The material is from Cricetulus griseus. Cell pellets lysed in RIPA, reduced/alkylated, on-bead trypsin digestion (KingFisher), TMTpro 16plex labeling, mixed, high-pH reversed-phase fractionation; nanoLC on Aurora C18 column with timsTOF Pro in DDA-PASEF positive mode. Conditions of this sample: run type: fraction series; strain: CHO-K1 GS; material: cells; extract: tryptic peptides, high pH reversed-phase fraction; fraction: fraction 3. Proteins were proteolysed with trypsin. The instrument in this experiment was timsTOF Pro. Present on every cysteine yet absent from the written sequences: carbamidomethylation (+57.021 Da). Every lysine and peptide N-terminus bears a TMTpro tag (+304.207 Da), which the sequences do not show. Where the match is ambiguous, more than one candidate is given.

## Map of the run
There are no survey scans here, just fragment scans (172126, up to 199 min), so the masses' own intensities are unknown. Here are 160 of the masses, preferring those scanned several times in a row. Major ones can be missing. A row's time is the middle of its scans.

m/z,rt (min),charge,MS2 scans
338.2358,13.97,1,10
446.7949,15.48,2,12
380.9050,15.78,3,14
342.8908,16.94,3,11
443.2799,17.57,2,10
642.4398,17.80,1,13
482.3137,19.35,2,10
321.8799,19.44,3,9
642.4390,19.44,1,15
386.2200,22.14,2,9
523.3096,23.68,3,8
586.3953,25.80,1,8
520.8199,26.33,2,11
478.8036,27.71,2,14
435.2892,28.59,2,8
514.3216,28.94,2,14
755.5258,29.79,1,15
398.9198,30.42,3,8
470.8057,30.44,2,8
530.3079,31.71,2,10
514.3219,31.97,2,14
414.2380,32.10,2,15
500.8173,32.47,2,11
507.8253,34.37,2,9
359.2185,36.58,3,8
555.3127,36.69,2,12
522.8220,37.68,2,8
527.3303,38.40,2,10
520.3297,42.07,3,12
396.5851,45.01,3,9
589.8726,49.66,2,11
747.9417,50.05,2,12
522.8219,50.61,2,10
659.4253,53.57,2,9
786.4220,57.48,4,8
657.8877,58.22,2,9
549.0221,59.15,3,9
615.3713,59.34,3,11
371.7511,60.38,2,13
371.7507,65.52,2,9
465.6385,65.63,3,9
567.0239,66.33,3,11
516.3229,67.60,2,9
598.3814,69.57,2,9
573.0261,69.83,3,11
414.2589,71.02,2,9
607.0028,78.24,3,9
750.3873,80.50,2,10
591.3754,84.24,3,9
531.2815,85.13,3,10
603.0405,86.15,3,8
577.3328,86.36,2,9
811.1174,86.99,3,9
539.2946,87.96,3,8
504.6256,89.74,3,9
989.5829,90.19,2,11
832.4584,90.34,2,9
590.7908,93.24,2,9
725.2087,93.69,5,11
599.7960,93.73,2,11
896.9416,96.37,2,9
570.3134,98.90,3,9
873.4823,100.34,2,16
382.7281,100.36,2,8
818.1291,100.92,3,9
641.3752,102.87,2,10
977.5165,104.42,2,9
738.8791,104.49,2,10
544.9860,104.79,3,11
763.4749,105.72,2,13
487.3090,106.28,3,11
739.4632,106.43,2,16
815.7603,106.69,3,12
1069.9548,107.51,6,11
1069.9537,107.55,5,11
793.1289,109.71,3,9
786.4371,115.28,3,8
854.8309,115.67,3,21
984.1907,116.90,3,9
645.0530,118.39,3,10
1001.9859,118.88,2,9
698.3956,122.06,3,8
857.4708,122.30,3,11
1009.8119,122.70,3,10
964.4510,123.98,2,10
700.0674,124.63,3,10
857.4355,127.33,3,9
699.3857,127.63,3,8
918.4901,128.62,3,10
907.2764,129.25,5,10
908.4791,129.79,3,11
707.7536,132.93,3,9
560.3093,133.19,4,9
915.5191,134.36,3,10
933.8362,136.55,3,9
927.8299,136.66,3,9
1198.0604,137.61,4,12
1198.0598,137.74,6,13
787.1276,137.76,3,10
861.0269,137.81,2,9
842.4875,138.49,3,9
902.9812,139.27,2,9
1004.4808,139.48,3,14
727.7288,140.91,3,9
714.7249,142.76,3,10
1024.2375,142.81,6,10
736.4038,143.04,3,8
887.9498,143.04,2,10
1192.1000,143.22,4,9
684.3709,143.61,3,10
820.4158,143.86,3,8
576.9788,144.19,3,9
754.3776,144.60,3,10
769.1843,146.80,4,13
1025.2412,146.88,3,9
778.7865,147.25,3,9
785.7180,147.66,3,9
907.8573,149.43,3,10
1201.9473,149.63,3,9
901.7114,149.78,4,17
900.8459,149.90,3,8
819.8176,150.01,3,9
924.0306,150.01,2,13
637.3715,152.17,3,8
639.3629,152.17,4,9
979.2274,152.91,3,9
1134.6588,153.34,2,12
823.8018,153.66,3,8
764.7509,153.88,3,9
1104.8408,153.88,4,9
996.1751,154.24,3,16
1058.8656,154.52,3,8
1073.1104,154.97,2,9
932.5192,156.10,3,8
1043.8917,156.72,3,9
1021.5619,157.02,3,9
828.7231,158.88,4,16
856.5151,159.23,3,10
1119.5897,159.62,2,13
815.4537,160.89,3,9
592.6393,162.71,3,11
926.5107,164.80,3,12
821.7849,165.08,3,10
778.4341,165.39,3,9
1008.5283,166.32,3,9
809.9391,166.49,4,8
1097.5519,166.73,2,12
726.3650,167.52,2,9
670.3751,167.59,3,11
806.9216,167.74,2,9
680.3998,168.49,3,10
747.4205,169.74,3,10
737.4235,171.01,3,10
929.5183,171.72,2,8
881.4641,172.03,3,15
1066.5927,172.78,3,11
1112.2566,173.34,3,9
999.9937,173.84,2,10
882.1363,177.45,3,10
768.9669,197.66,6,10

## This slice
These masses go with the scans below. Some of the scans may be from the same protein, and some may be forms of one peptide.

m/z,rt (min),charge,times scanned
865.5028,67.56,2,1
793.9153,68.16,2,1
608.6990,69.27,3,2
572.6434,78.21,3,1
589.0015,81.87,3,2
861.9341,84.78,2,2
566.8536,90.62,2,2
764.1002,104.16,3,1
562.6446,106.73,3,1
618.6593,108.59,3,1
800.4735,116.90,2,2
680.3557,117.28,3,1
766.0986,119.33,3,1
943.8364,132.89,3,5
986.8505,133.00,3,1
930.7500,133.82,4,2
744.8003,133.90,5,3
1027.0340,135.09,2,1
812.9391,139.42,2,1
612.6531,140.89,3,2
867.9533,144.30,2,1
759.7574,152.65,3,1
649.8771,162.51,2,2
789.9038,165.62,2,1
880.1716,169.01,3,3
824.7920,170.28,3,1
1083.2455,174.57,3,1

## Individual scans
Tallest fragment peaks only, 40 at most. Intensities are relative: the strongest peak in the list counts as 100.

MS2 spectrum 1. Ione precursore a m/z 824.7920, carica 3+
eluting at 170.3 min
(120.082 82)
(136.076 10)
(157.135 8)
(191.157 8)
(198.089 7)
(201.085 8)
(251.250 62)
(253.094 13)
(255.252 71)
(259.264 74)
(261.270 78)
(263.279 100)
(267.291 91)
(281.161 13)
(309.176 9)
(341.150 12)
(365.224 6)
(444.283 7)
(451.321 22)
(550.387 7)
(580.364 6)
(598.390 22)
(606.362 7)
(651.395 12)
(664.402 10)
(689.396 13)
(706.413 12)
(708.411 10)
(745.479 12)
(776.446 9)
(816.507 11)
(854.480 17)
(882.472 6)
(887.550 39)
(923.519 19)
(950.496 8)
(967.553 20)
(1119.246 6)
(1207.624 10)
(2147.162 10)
Assigned peaks: 136.076 is imm(Y); 451.321 is y1; 550.387 is y2; 745.479 is b4; 816.507 is b5; 882.472 is y5; 887.550 is b6
Sequence: LVLDAALALQDYGCDVK (probable)
From: Alpha-1,3/1,6-mannosyltransferase ALG2 (Alg2, A0A3L7I4P5)

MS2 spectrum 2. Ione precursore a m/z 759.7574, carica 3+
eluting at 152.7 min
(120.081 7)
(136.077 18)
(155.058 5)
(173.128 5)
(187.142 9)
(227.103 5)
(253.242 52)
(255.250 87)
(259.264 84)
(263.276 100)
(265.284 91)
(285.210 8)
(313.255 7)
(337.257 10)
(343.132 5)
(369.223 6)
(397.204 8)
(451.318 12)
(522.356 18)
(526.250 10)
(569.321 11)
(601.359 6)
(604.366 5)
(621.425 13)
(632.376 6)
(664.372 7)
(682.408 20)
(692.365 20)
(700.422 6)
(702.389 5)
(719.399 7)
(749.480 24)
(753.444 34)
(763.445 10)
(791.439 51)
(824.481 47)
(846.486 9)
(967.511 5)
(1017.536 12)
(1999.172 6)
Assigned peaks: 136.077 is imm(Y); 569.321 is b2; 682.408 is b3; 753.444 is b4; 824.481 is b5
Sequence: TYLAALETLDNGKPY (likely)
From: aldehyde dehydrogenase (NAD(+)) (H671_4g11405, A0A061IA65), if the peptide is right

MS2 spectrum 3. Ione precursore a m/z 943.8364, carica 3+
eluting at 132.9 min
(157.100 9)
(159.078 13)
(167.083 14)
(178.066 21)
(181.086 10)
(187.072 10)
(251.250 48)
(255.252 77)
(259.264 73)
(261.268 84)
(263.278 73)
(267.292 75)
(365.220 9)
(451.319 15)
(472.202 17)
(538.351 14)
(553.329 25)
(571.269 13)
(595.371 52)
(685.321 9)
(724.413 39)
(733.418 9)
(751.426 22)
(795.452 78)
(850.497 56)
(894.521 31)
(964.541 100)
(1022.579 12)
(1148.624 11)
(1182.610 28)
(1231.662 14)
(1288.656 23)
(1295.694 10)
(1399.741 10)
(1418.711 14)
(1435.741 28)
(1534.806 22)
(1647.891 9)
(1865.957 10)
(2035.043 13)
Assigned peaks: 159.078 is int. TG; 187.072 is int. GE; 451.319 is y1; 472.202 is int. PSTGE; 538.351 is y2; 553.329 is b2; 571.269 is int. PSTGEV; 595.371 is y3; 724.413 is y4; 733.418 is b4-18; 751.426 is b4; 795.452 is y5; 850.497 is b5; 894.521 is y6; 964.541 is b6; 1022.579 is y7; 1148.624 is b8; 1182.610 is y8; 1231.662 is b9-18; 1295.694 is y9; 1418.711 is b11-17; 1435.741 is b11; 1534.806 is b12; 1647.891 is b13; 1865.957 is y15; 2035.043 is b16
Sequence: TFPTVNPSTGEVICQVAEGSK (confident)
From: aldehyde dehydrogenase (NAD(+)) (H671_4g11405, A0A061IA65)

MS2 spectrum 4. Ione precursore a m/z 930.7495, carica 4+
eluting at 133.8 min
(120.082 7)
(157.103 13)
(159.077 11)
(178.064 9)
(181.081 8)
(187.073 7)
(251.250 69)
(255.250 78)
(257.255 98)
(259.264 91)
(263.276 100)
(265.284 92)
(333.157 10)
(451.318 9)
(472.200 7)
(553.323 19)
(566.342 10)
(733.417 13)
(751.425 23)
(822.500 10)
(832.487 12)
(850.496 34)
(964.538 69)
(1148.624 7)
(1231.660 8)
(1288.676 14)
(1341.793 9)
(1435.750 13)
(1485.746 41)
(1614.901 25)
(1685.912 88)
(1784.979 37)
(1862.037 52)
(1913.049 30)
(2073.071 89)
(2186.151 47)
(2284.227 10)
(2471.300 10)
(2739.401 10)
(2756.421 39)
Relative to scan 3, the neutral mass is about 890.48 Da heavier. Recurring here: that scan's b2, b4, b5, b6, b8, b11 and y1. Shifted by that mass: scan 3's y5 to 1685.912 (y10 here), y6 to 1784.979 (y11 here), y7 to 1913.049 (y12 here), y8 to 2073.071 (y13 here), y9 to 2186.151 (y14 here).
Assigned peaks: 120.082 is imm(F); 159.077 is int. TG; 451.318 is y1; 472.200 is int. PSTGE; 553.323 is b2; 566.342 is y2; 733.417 is b4-18; 751.425 is b4; 822.500 is a5; 832.487 is b5-18; 850.496 is b5; 964.538 is b6; 1148.624 is b8; 1231.660 is b9-18; 1288.676 is b10-18; 1341.793 is y6; 1435.750 is b11; 1685.912 is y10; 1784.979 is y11; 1913.049 is y12; 2073.071 is y13; 2186.151 is y14; 2471.300 is y17; 2739.401 is y20-17; 2756.421 is y20
Sequence: TFPTVNPSTGEVICQVAEGSKEDVDK (confident)
From: aldehyde dehydrogenase (NAD(+)) (H671_4g11405, A0A061IA65)

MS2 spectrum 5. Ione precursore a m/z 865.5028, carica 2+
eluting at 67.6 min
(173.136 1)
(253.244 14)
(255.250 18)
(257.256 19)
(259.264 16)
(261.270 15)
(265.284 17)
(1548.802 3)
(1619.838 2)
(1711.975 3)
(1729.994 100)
Assigned peaks: 1729.994 is prec
Sequence: SLTGQASSATAK (possible)
From: aldehyde dehydrogenase (NAD(+)) (H671_4g11405, A0A061IA65), if the peptide is right

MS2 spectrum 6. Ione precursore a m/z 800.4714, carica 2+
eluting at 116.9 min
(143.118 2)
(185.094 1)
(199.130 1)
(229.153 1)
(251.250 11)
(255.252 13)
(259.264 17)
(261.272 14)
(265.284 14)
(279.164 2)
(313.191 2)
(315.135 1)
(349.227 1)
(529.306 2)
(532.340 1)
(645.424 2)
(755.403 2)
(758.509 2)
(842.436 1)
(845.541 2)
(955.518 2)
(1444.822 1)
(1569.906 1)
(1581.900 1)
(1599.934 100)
Assigned peaks: 529.306 is y5; 532.340 is b3; 645.424 is b4; 755.403 is y7; 758.509 is b5; 842.436 is y8; 845.541 is b6; 955.518 is y9; 1599.934 is prec
Sequence: GGLIISPEGLSPR (probable)
From: aldehyde dehydrogenase (NAD(+)) (H671_4g11405, A0A061IA65)

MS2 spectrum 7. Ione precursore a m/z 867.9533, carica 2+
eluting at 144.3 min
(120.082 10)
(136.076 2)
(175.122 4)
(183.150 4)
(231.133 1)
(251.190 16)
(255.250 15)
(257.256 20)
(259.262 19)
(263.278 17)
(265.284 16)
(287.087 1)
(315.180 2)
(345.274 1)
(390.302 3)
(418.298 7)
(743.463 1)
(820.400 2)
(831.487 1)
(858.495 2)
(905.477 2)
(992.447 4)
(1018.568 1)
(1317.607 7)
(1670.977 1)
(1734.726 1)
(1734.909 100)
Assigned peaks: 120.082 is imm(F); 136.076 is imm(Y); 390.302 is a1; 418.298 is b1; 743.463 is b4; 820.400 is y6; 992.447 is y8; 1317.607 is y11; 1734.909 is prec
Sequence: IPIDGDFFSYTR (probable)
From: aldehyde dehydrogenase (NAD(+)) (H671_4g11405, A0A061IA65)

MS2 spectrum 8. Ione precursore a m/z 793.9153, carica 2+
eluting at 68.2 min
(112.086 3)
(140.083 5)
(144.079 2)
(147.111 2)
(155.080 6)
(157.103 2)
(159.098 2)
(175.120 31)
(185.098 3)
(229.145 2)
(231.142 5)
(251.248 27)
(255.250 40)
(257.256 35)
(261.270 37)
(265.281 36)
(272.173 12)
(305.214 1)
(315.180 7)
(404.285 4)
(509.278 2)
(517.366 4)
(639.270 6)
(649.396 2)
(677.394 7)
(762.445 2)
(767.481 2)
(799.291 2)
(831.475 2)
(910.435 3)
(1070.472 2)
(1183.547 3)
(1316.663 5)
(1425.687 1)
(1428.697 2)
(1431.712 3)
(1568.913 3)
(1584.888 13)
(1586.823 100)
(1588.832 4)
Assigned peaks: 112.086 is imm(R-17); 175.120 is y1; 272.173 is y2; 305.214 is intact tag; 404.285 is b1; 517.366 is b2; 649.396 is a3; 677.394 is b3; 831.475 is b5; 910.435 is y9; 1070.472 is y10; 1183.547 is y11; 1586.823 is prec
Sequence: VLCPGPSQGDPR (confident)
From: Protein-lysine N-trimethyltransferase SMYD5 (H671_8g19531, G3HYB5)

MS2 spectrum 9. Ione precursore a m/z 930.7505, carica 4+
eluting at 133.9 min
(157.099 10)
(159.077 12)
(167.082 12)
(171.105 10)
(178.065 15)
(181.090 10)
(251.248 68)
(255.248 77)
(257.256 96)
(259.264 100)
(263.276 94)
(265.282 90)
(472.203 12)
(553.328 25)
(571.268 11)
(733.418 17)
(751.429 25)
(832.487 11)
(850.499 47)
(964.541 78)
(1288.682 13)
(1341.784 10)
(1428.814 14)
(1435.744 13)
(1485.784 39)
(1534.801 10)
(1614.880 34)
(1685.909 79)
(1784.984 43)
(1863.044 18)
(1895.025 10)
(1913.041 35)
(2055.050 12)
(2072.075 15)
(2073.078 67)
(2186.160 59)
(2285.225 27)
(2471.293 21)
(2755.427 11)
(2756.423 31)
The same precursor as scan 4 and at about the same time. Recurring here: that scan's y6, y10, y11, y12, y13, y14, y17 and y20.
Assigned peaks: 159.077 is int. TG; 472.203 is int. PSTGE; 553.328 is b2; 571.268 is int. PSTGEV; 733.418 is b4-18; 751.429 is b4; 832.487 is b5-18; 850.499 is b5; 964.541 is b6; 1288.682 is b10-18; 1341.784 is y6; 1428.814 is y7; 1435.744 is b11; 1534.801 is b12; 1614.880 is y9; 1685.909 is y10; 1784.984 is y11; 1895.025 is y12-18; 1913.041 is y12; 2055.050 is y13-18; 2073.078 is y13; 2186.160 is y14; 2285.225 is y15; 2471.293 is y17; 2756.423 is y20
Sequence: TFPTVNPSTGEVICQVAEGSKEDVDK (confident)
From: aldehyde dehydrogenase (NAD(+)) (H671_4g11405, A0A061IA65)

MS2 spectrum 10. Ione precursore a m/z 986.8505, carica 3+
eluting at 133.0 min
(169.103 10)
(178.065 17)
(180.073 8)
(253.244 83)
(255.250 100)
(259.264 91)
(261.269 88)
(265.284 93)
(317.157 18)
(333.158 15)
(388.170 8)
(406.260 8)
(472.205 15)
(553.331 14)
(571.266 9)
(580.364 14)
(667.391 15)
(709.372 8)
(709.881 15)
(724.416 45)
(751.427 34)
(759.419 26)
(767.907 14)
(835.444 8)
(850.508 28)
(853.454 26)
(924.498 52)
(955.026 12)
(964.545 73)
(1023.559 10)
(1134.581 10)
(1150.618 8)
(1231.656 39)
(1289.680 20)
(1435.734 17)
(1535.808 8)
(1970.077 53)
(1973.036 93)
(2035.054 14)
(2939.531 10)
Compared with scan 3, this peptide measures about 129.04 Da heavier. Shared peaks include that scan's b2, b4, b5, b6, b11 and b16. Moved by the same mass: that scan's y1 to 580.364 (y2 here), y2 to 667.391 (y3 here), y3 to 724.416 (y4 here), y4 to 853.454 (y5 here), y5 to 924.498 (y6 here).
Assigned peaks: 406.260 is b1; 472.205 is int. PSTGE; 553.331 is b2; 580.364 is y2; 667.391 is y3; 724.416 is y4; 751.427 is b4; 835.444 is y5-18; 850.508 is b5; 853.454 is y5; 924.498 is y6; 964.545 is b6; 1023.559 is y7; 1134.581 is y8-17; 1231.656 is b9-18; 1289.680 is b10-17; 1435.734 is b11; 2035.054 is b16
Sequence: TFPTVNPSTGEVICQVAEGSKE (confident)
From: aldehyde dehydrogenase (NAD(+)) (H671_4g11405, A0A061IA65)

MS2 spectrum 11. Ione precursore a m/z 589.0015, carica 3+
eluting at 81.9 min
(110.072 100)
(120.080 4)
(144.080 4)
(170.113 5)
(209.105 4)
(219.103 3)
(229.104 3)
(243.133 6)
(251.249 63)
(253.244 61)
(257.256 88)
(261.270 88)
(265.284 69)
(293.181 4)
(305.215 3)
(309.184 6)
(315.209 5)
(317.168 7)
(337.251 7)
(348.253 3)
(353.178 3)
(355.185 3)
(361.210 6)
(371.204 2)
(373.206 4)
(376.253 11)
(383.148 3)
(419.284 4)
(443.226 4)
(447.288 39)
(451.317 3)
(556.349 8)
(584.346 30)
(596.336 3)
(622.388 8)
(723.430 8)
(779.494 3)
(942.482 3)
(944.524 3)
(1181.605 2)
Assigned peaks: 110.072 is imm(H); 305.215 is intact tag; 348.253 is a1; 376.253 is b1; 447.288 is b2; 451.317 is y1; 556.349 is a3; 584.346 is b3; 622.388 is y3; 723.430 is y4
Sequence: AAHLMDVTGNK (confident)
From: aldehyde dehydrogenase (NAD(+)) (H671_4g11405, A0A061IA65)

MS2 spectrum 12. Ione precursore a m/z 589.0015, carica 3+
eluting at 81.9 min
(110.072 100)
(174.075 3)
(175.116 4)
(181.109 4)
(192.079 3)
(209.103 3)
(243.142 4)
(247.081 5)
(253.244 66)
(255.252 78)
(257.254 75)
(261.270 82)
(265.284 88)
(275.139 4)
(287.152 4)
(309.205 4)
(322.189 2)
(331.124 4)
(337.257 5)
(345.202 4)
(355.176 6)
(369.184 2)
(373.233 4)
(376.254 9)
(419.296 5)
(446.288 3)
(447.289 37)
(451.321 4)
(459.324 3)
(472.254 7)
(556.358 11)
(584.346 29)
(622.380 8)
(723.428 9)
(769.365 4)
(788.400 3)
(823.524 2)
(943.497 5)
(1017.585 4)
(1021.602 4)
The same precursor as scan 11 and at about the same time. Recurring here: scan 11's b1, b2, b3, y1, y3 and y4.
Assigned peaks: 110.072 is imm(H); 322.189 is int. AHL; 376.254 is b1; 419.296 is a2; 447.289 is b2; 451.321 is y1; 472.254 is b6^2+; 556.358 is a3; 584.346 is b3; 622.380 is y3; 723.428 is y4; 943.497 is b6
Sequence: AAHLMDVTGNK (confident)
From: aldehyde dehydrogenase (NAD(+)) (H671_4g11405, A0A061IA65)

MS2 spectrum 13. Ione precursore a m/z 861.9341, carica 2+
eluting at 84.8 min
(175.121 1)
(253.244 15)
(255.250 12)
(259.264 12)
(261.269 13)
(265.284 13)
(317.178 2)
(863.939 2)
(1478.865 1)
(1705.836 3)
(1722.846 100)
Assigned peaks: 175.121 is y1; 1722.846 is prec
Sequence: QLSAWCGPGSEAR (possible)
From: Ribonucleases P/MRP protein subunit POP1 isoform X2 (Pop1, A0A9J7KD65), if the peptide is right

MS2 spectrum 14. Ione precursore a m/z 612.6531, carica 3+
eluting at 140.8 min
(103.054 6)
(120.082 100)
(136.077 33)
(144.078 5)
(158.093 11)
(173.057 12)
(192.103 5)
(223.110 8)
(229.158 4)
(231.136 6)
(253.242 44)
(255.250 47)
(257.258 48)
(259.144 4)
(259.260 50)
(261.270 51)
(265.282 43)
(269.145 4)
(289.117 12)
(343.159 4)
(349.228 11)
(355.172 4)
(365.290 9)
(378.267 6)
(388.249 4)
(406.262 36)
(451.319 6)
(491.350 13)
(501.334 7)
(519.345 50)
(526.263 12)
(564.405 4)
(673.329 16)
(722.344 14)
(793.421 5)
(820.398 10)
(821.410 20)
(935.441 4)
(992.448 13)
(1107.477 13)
Against scan 7, the neutral mass is about 101.05 Da heavier. The peaks in common include scan 7's y6 and y8. Shifted by that mass: that scan's b1 to 519.345 (b2 here).
Assigned peaks: 120.082 is imm(F); 136.077 is imm(Y); 158.093 is y1-17; 173.057 is int. DG; 259.144 is y2-17; 378.267 is a1; 406.262 is b1; 491.350 is a2; 501.334 is b2-18; 519.345 is b2; 526.263 is y4; 673.329 is y5; 820.398 is y6; 992.448 is y8; 1107.477 is y9
Sequence: TIPIDGDFFSYTR (confident)
From: aldehyde dehydrogenase (NAD(+)) (H671_4g11405, A0A061IA65)

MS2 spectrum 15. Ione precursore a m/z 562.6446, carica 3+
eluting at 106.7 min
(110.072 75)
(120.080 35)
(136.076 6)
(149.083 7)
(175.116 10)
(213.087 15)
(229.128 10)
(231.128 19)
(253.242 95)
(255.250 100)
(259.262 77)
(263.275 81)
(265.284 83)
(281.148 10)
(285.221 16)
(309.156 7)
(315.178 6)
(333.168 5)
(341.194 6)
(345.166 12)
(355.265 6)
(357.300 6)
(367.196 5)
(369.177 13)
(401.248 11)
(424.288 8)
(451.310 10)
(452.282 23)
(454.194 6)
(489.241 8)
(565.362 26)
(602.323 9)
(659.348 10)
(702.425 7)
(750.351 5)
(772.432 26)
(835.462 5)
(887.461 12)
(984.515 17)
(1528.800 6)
Assigned peaks: 110.072 is imm(H); 120.080 is imm(F); 175.116 is y1; 424.288 is a1; 452.282 is b1; 489.241 is y5; 565.362 is b2; 602.323 is y6; 659.348 is y7; 702.425 is b3; 772.432 is y8; 887.461 is y9; 984.515 is y10
Sequence: FLHPDLGLGGAER (confident)
From: Alpha-1,3/1,6-mannosyltransferase ALG2 (Alg2, A0A3L7I4P5)

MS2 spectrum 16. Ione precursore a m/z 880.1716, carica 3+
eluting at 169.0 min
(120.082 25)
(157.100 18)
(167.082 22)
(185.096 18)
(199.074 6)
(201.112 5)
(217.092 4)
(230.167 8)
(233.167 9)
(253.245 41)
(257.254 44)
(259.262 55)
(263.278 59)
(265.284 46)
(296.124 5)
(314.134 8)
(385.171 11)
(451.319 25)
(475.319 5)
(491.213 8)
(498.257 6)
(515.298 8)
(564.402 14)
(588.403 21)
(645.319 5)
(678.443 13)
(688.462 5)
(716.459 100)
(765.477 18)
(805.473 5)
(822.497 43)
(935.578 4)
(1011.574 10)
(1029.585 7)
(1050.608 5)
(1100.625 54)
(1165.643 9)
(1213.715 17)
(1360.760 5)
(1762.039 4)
Assigned peaks: 120.082 is imm(F); 296.124 is int. PSE-18; 314.134 is int. PSE; 385.171 is int. PSEA; 451.319 is y1; 475.319 is b2; 491.213 is int. FLDD; 498.257 is int. PSEAI; 564.402 is y2; 588.403 is b3; 645.319 is int. PSEAIF; 678.443 is y3; 688.462 is a4; 716.459 is b4; 765.477 is y4; 822.497 is y5; 935.578 is y6; 1011.574 is b7-18; 1029.585 is b7; 1050.608 is y7; 1100.625 is b8; 1165.643 is y8; 1213.715 is b9
Sequence: LGLQPSEAIFLDDLGSNLK (confident)
From: aldehyde dehydrogenase (NAD(+)) (H671_4g11405, A0A061IA65)

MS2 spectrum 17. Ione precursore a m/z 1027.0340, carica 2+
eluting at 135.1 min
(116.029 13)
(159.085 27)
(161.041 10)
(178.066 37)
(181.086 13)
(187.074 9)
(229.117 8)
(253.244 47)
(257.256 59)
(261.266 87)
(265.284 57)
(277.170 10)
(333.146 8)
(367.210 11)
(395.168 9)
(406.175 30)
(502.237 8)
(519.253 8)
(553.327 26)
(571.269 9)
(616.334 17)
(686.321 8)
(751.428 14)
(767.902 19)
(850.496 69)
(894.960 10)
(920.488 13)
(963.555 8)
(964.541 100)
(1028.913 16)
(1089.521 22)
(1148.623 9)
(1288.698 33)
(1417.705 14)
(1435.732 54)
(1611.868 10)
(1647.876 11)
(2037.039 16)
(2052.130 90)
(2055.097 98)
Relative to scan 3, the neutral mass is about 776.43 Da lighter. Shared peaks include that scan's b2, b4, b5, b6, b8, b11 and b13. Moved by the same mass: scan 3's y8 to 406.175 (y3 here), y9 to 519.253 (y4 here), y15 to 1089.521 (y10 here).
Assigned peaks: 229.117 is y2-17; 406.175 is y3; 502.237 is y4-17; 519.253 is y4; 553.327 is b2; 571.269 is int. PSTGEV; 751.428 is b4; 850.496 is b5; 964.541 is b6; 1089.521 is y10; 1148.623 is b8; 1435.732 is b11; 1647.876 is b13
Sequence: TFPTVNPSTGEVICQV (confident)
From: aldehyde dehydrogenase (NAD(+)) (H671_4g11405, A0A061IA65)

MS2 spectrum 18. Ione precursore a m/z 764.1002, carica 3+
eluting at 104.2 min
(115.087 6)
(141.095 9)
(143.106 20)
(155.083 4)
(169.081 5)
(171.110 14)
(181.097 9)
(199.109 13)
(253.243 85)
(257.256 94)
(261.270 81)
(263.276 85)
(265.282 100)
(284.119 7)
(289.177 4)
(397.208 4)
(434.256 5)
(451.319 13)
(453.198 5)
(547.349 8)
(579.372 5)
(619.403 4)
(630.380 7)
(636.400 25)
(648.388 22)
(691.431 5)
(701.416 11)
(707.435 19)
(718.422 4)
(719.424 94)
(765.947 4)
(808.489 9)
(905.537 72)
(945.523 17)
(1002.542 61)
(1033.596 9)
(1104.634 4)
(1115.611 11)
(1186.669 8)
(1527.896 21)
Assigned peaks: 181.097 is int. PT-18; 199.109 is int. PT; 397.208 is int. PEGL; 434.256 is b1; 451.319 is y1; 579.372 is y2; 630.380 is b3-18; 636.400 is y3; 648.388 is b3; 691.431 is a4; 701.416 is b4-18; 707.435 is y4; 719.424 is b4; 808.489 is y5; 905.537 is y6; 945.523 is b6; 1002.542 is b7; 1033.596 is y8; 1104.634 is y9; 1186.669 is b9
Sequence: ELTAPEGLAAGAPTAGQK (confident)
From: Ribonucleases P/MRP protein subunit POP1 isoform X2 (Pop1, A0A9J7KD65)

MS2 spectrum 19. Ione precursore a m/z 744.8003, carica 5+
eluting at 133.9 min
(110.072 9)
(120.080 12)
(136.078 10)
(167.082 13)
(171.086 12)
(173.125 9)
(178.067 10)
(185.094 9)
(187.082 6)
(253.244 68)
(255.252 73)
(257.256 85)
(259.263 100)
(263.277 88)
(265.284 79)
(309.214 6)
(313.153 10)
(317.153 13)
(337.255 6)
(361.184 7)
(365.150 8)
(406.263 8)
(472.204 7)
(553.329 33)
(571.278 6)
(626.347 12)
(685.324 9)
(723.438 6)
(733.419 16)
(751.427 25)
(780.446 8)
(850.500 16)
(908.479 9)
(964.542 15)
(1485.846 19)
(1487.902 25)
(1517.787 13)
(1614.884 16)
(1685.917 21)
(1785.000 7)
The same neutral mass as scan 4, at another charge and at about the same time. Shared peaks include scan 4's b2, b4, b5, b6, y10 and y11.
Assigned peaks: 120.080 is imm(F); 406.263 is b1; 472.204 is int. PSTGE; 553.329 is b2; 723.438 is a4; 733.419 is b4-18; 751.427 is b4; 780.446 is y4; 850.500 is b5; 964.542 is b6; 1485.846 is y8; 1517.787 is b12-17; 1614.884 is y9; 1685.917 is y10; 1785.000 is y11
Sequence: TFPTVNPSTGEVICQVAEGSKEDVDK (probable)
From: aldehyde dehydrogenase (NAD(+)) (H671_4g11405, A0A061IA65)

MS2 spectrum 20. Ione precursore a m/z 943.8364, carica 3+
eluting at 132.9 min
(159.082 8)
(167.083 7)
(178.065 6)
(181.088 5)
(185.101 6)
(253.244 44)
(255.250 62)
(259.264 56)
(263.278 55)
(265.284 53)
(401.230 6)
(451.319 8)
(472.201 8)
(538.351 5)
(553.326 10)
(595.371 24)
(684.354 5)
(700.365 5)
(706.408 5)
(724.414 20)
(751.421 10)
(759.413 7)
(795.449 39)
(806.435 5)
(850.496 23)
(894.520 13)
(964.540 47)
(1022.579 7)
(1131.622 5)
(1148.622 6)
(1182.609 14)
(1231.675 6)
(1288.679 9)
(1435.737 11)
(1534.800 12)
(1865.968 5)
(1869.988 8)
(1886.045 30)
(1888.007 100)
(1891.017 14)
The same precursor as scan 3 and at about the same time. Recurring here: that scan's y2, y3, y4, y5, y6, y7, y8 and y15.
Assigned peaks: 451.319 is y1; 472.201 is int. PSTGE; 538.351 is y2; 553.326 is b2; 595.371 is y3; 706.408 is y4-18; 724.414 is y4; 795.449 is y5; 850.496 is b5; 894.520 is y6; 964.540 is b6; 1022.579 is y7; 1148.622 is b8; 1182.609 is y8; 1288.679 is b10-18; 1435.737 is b11; 1534.800 is b12; 1865.968 is y15
Sequence: TFPTVNPSTGEVICQVAEGSK (confident)
From: aldehyde dehydrogenase (NAD(+)) (H671_4g11405, A0A061IA65)

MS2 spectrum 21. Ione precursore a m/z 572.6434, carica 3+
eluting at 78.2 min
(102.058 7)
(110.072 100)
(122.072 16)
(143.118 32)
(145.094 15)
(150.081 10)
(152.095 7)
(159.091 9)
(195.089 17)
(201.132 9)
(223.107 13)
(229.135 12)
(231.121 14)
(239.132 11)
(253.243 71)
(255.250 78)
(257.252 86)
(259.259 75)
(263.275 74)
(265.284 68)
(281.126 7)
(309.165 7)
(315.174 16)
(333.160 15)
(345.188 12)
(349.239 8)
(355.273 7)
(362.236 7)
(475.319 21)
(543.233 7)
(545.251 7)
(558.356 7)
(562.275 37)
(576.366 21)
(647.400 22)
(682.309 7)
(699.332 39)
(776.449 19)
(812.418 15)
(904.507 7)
Assigned peaks: 110.072 is imm(H); 362.236 is b1; 475.319 is b2; 545.251 is y5-17; 558.356 is b3-18; 562.275 is y5; 576.366 is b3; 647.400 is b4; 682.309 is y6-17; 699.332 is y6; 776.449 is b5; 812.418 is y7; 904.507 is b6
Sequence: GITAEQLHGLGCR (confident)
From: Queuine tRNA-ribosyltransferase catalytic subunit 1 (Qtrt1, A0A8C2L9L8)

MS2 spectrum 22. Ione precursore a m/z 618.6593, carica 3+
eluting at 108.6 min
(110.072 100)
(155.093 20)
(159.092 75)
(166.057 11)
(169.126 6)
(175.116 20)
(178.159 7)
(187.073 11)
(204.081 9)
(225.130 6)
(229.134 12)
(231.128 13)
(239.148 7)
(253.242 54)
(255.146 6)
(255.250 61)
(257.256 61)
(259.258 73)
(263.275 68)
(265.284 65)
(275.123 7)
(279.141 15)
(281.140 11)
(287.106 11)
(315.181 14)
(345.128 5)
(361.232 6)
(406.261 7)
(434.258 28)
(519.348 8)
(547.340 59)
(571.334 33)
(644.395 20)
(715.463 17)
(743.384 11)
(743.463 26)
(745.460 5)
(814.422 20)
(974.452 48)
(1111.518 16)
Assigned peaks: 110.072 is imm(H); 159.092 is imm(W); 255.146 is y2-17; 406.261 is a1; 434.258 is b1; 519.348 is a2; 547.340 is b2; 571.334 is y4; 644.395 is b3; 715.463 is a4; 743.384 is y6; 743.463 is b4; 814.422 is y7; 974.452 is y8; 1111.518 is y9
Sequence: ELPVHCAGDWLPR (confident)
From: Alpha-1,3/1,6-mannosyltransferase ALG2 (Alg2, A0A3L7I4P5)

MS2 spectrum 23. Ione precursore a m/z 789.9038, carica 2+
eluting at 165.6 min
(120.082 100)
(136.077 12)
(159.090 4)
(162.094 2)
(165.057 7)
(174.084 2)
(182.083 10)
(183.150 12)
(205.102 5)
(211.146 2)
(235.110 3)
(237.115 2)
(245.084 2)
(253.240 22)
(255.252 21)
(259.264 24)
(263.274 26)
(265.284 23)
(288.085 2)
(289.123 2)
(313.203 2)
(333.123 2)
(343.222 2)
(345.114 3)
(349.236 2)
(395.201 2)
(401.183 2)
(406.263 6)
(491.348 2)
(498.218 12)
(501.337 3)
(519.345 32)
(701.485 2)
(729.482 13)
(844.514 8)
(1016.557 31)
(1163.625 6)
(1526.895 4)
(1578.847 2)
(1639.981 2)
Assigned peaks: 120.082 is imm(F); 136.077 is imm(Y); 182.083 is y1; 183.150 is int. IP-28; 211.146 is int. IP; 406.263 is b1; 491.348 is a2; 498.218 is int. PIDGD; 501.337 is b2-18; 519.345 is b2; 701.485 is a4; 729.482 is b4; 844.514 is b5; 1016.557 is b7; 1163.625 is b8
Sequence: TIPIDGDFFSY (confident)
From: aldehyde dehydrogenase (NAD(+)) (H671_4g11405, A0A061IA65)

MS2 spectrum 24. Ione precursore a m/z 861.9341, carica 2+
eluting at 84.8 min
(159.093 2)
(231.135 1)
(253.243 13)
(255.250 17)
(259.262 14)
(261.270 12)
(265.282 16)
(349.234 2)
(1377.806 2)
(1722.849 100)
Assigned peaks: 159.093 is imm(W); 1722.849 is prec
Sequence: QLSAWCGPGSEAR (possible)
From: Ribonucleases P/MRP protein subunit POP1 isoform X2 (Pop1, A0A9J7KD65), if the peptide is right

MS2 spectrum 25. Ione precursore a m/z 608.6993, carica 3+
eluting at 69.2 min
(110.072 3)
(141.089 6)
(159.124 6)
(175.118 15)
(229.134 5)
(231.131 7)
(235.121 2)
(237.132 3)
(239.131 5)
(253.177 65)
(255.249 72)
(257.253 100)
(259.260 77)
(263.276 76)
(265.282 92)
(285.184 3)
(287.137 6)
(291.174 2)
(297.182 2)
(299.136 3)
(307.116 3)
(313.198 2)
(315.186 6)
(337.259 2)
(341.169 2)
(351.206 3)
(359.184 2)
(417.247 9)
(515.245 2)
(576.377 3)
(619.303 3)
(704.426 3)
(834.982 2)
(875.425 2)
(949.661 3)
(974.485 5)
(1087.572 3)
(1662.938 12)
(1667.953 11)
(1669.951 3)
Assigned peaks: 175.118 is y1; 287.137 is y2-17; 417.247 is y3; 515.245 is y4-17; 619.303 is y5; 704.426 is b7^2+; 875.425 is y7; 949.661 is b3; 974.485 is y8; 1087.572 is y9
Sequence: KIVQQSDLER (probable)
From: Alpha-1,3/1,6-mannosyltransferase ALG2 (Alg2, A0A3L7I4P5)

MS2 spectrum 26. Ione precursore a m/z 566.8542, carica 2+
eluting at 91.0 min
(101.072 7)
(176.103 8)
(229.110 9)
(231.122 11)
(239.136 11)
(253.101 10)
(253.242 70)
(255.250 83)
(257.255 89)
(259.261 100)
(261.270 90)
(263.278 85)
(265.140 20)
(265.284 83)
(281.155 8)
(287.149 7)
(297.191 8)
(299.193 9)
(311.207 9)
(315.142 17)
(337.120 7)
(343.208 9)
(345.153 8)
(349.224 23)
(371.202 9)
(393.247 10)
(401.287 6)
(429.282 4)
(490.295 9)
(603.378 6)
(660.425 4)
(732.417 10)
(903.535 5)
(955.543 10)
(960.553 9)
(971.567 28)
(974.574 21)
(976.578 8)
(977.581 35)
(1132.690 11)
Assigned peaks: none
Sequence: no peptide assigned

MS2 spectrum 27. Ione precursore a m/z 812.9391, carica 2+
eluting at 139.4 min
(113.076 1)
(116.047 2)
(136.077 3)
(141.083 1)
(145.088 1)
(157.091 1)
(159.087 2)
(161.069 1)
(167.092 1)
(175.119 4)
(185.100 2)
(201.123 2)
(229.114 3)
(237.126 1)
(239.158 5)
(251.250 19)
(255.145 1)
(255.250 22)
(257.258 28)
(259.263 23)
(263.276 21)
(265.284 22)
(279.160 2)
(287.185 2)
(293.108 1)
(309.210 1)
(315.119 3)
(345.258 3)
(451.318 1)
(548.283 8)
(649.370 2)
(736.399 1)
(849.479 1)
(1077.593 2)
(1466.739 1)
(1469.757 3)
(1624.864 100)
Assigned peaks: 175.119 is y1; 255.145 is y2-17; 548.283 is y4; 649.370 is b3; 736.399 is b4; 849.479 is b5; 1077.593 is b7; 1624.864 is prec
Sequence: ACLSILDEFPR (probable)
From: Ribonucleases P/MRP protein subunit POP1 isoform X2 (Pop1, A0A9J7KD65)

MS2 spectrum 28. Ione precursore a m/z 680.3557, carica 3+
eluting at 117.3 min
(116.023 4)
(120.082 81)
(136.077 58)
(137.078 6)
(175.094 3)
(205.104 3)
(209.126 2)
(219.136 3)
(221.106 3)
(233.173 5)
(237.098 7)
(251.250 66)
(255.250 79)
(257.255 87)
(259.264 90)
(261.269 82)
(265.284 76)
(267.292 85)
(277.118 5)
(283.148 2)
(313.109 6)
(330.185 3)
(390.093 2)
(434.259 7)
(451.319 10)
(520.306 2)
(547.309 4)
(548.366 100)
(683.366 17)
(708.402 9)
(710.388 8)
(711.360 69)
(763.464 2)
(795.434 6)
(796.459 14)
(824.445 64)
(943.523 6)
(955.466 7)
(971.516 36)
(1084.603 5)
Assigned peaks: 120.082 is imm(F); 136.077 is imm(Y); 434.259 is b1; 451.319 is y1; 520.306 is a2; 548.366 is y2; 683.366 is a3; 708.402 is y3; 711.360 is b3; 795.434 is y4; 824.445 is b4; 943.523 is a5; 955.466 is y5; 971.516 is b5; 1084.603 is b6
Sequence: ENYLFICSCPK (confident)
From: Protein-lysine N-trimethyltransferase SMYD5 (H671_8g19531, G3HYB5)

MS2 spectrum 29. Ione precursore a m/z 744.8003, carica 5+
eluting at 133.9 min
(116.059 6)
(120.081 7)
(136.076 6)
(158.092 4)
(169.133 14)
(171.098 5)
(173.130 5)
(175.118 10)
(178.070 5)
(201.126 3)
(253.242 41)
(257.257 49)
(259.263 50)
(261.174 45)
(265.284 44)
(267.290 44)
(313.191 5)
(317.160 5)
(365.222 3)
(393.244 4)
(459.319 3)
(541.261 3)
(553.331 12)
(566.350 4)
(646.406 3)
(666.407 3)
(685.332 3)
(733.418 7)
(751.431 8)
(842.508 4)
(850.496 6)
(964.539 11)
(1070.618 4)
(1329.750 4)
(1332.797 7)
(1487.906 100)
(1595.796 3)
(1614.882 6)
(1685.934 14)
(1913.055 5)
The same precursor as scan 19 and at about the same time. Recurring here: scan 19's b2, b4, b5, b6, y9 and y10.
Assigned peaks: 120.081 is imm(F); 553.331 is b2; 566.350 is y2; 733.418 is b4-18; 751.431 is b4; 850.496 is b5; 964.539 is b6; 1614.882 is y9; 1685.934 is y10; 1913.055 is y12
Sequence: TFPTVNPSTGEVICQVAEGSKEDVDK (probable)
From: aldehyde dehydrogenase (NAD(+)) (H671_4g11405, A0A061IA65)

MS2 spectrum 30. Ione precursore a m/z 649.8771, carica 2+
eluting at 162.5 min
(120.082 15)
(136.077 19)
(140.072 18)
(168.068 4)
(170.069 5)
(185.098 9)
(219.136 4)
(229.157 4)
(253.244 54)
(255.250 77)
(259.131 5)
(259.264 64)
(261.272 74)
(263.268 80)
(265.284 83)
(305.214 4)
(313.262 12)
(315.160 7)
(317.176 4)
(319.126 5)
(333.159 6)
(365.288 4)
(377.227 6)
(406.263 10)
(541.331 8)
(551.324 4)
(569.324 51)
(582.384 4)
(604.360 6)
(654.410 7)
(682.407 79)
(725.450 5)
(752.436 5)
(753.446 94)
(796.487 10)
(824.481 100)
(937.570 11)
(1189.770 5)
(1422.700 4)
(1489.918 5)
Assigned peaks: 136.077 is imm(Y); 305.214 is intact tag; 406.263 is b1; 541.331 is a2; 569.324 is b2; 654.410 is a3; 682.407 is b3; 725.450 is a4; 753.446 is b4; 796.487 is a5; 824.481 is b5; 937.570 is b6
Sequence: TYLAALETL (confident)
From: aldehyde dehydrogenase (NAD(+)) (H671_4g11405, A0A061IA65)

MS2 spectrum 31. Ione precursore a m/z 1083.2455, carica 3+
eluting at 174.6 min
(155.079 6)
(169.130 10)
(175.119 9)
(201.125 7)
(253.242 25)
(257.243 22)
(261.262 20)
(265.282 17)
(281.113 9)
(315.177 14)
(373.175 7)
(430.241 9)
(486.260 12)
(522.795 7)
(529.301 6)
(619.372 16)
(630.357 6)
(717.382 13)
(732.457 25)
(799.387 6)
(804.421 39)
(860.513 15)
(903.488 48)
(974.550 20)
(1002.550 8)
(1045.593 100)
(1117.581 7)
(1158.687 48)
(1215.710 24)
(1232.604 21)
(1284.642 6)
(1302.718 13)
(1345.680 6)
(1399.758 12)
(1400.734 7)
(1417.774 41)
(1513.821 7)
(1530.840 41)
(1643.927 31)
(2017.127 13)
Assigned peaks: 175.119 is y1; 201.125 is int. TV; 430.241 is y4; 529.301 is y5; 619.372 is b3; 630.357 is y6; 717.382 is y7; 732.457 is b4; 804.421 is y8; 860.513 is b5; 903.488 is y9; 974.550 is b6; 1002.550 is y10; 1045.593 is b7; 1117.581 is y11; 1158.687 is b8; 1215.710 is b9; 1232.604 is y12; 1302.718 is b10; 1345.680 is y13; 1399.758 is b11-18; 1400.734 is b11-17; 1417.774 is b11; 1513.821 is b12-17; 1530.840 is b12; 1643.927 is b13
Sequence: SVQIQNALGSDIIMQLDDVVSSTVTGPR (confident)
From: Queuine tRNA-ribosyltransferase catalytic subunit 1 (Qtrt1, A0A8C2L9L8)

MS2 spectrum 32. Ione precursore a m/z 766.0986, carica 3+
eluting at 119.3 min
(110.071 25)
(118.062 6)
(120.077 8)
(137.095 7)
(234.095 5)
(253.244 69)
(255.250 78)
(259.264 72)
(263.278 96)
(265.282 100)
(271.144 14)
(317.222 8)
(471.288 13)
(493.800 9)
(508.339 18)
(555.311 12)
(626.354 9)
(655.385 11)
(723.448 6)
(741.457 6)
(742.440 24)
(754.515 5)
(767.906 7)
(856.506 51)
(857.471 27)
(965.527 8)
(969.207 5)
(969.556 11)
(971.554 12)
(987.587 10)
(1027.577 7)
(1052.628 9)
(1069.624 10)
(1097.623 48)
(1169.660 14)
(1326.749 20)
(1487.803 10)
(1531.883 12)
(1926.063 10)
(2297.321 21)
Assigned peaks: 110.071 is imm(H); 508.339 is y2; 626.354 is b9-18^2+; 723.448 is b4-18; 741.457 is b4; 742.440 is y4; 857.471 is y5; 969.556 is b6; 1027.577 is y7; 1069.624 is a7; 1097.623 is b7; 1326.749 is b10
Sequence: IHSVDLQATGLDSFGK (confident)
From: aldehyde dehydrogenase (NAD(+)) (H671_4g11405, A0A061IA65)

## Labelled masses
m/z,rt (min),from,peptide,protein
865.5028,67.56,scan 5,SLTGQASSATAK (uncertain),"aldehyde dehydrogenase (NAD(+)) (A0A061IA65), if the peptide is right"
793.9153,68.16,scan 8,VLCPGPSQGDPR,Protein-lysine N-trimethyltransferase SMYD5 (G3HYB5)
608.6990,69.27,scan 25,KIVQQSDLER,Alg2
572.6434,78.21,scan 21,GITAEQLHGLGCR,Qtrt1
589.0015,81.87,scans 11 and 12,AAHLMDVTGNK,aldehyde dehydrogenase (NAD(+)) (A0A061IA65)
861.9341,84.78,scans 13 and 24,QLSAWCGPGSEAR (uncertain),"Pop1, if the peptide is right"
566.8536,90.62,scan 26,not assigned,-
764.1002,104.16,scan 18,ELTAPEGLAAGAPTAGQK,Pop1
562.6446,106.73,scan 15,FLHPDLGLGGAER,Alg2
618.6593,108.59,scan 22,ELPVHCAGDWLPR,Alg2
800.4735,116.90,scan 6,GGLIISPEGLSPR,aldehyde dehydrogenase (NAD(+)) (A0A061IA65)
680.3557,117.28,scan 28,ENYLFICSCPK,Protein-lysine N-trimethyltransferase SMYD5 (G3HYB5)
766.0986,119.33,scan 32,IHSVDLQATGLDSFGK,aldehyde dehydrogenase (NAD(+)) (A0A061IA65)
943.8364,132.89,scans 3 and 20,TFPTVNPSTGEVICQVAEGSK,aldehyde dehydrogenase (NAD(+)) (A0A061IA65)
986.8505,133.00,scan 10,TFPTVNPSTGEVICQVAEGSKE,aldehyde dehydrogenase (NAD(+)) (A0A061IA65)
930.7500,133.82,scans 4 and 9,TFPTVNPSTGEVICQVAEGSKEDVDK,aldehyde dehydrogenase (NAD(+)) (A0A061IA65)
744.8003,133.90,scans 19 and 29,TFPTVNPSTGEVICQVAEGSKEDVDK,aldehyde dehydrogenase (NAD(+)) (A0A061IA65)
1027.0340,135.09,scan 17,TFPTVNPSTGEVICQV,aldehyde dehydrogenase (NAD(+)) (A0A061IA65)
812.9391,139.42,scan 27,ACLSILDEFPR,Pop1
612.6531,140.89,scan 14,TIPIDGDFFSYTR,aldehyde dehydrogenase (NAD(+)) (A0A061IA65)
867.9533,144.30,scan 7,IPIDGDFFSYTR,aldehyde dehydrogenase (NAD(+)) (A0A061IA65)
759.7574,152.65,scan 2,TYLAALETLDNGKPY (uncertain),"aldehyde dehydrogenase (NAD(+)) (A0A061IA65), if the peptide is right"
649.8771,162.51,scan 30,TYLAALETL,aldehyde dehydrogenase (NAD(+)) (A0A061IA65)
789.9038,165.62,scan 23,TIPIDGDFFSY,aldehyde dehydrogenase (NAD(+)) (A0A061IA65)
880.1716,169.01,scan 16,LGLQPSEAIFLDDLGSNLK,aldehyde dehydrogenase (NAD(+)) (A0A061IA65)
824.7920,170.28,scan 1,LVLDAALALQDYGCDVK,Alg2
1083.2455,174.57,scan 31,SVQIQNALGSDIIMQLDDVVSSTVTGPR,Qtrt1

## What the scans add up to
- Scans 1, 15, 22 and 25: 4 peptides of Alpha-1,3/1,6-mannosyltransferase ALG2 (Alg2, A0A3L7I4P5). These scans cover residues 19-48, 65-77 and 286-295 of its 415 residues.
- Scans 3, 4, 6, 7, 9, 10, 11, 12, 14, 16, 17, 19, 20, 23, 29, 30 and 32: 12 peptides of aldehyde dehydrogenase (NAD(+)) (H671_4g11405, A0A061IA65). These scans cover residues 201-219, 398-413, 650-662, 977-987, 1002-1027, 1066-1074 and 1109-1121 of its 2661 residues. Scans 2 and 5 may belong here too.
- Scans 8 and 28: 2 peptides of Protein-lysine N-trimethyltransferase SMYD5 (H671_8g19531, G3HYB5). These scans cover residues 350-361 and 586-596 of its 633 residues.
- Scans 18 and 27: 2 peptides of Ribonucleases P/MRP protein subunit POP1 isoform X2 (Pop1, A0A9J7KD65). These scans cover residues 868-878 and 948-965 of its 1048 residues. Scans 13 and 24 may belong here too.
- Scans 21 and 31: 2 peptides of Queuine tRNA-ribosyltransferase catalytic subunit 1 (Qtrt1, A0A8C2L9L8). These scans cover residues 73-85 and 160-187 of its 420 residues.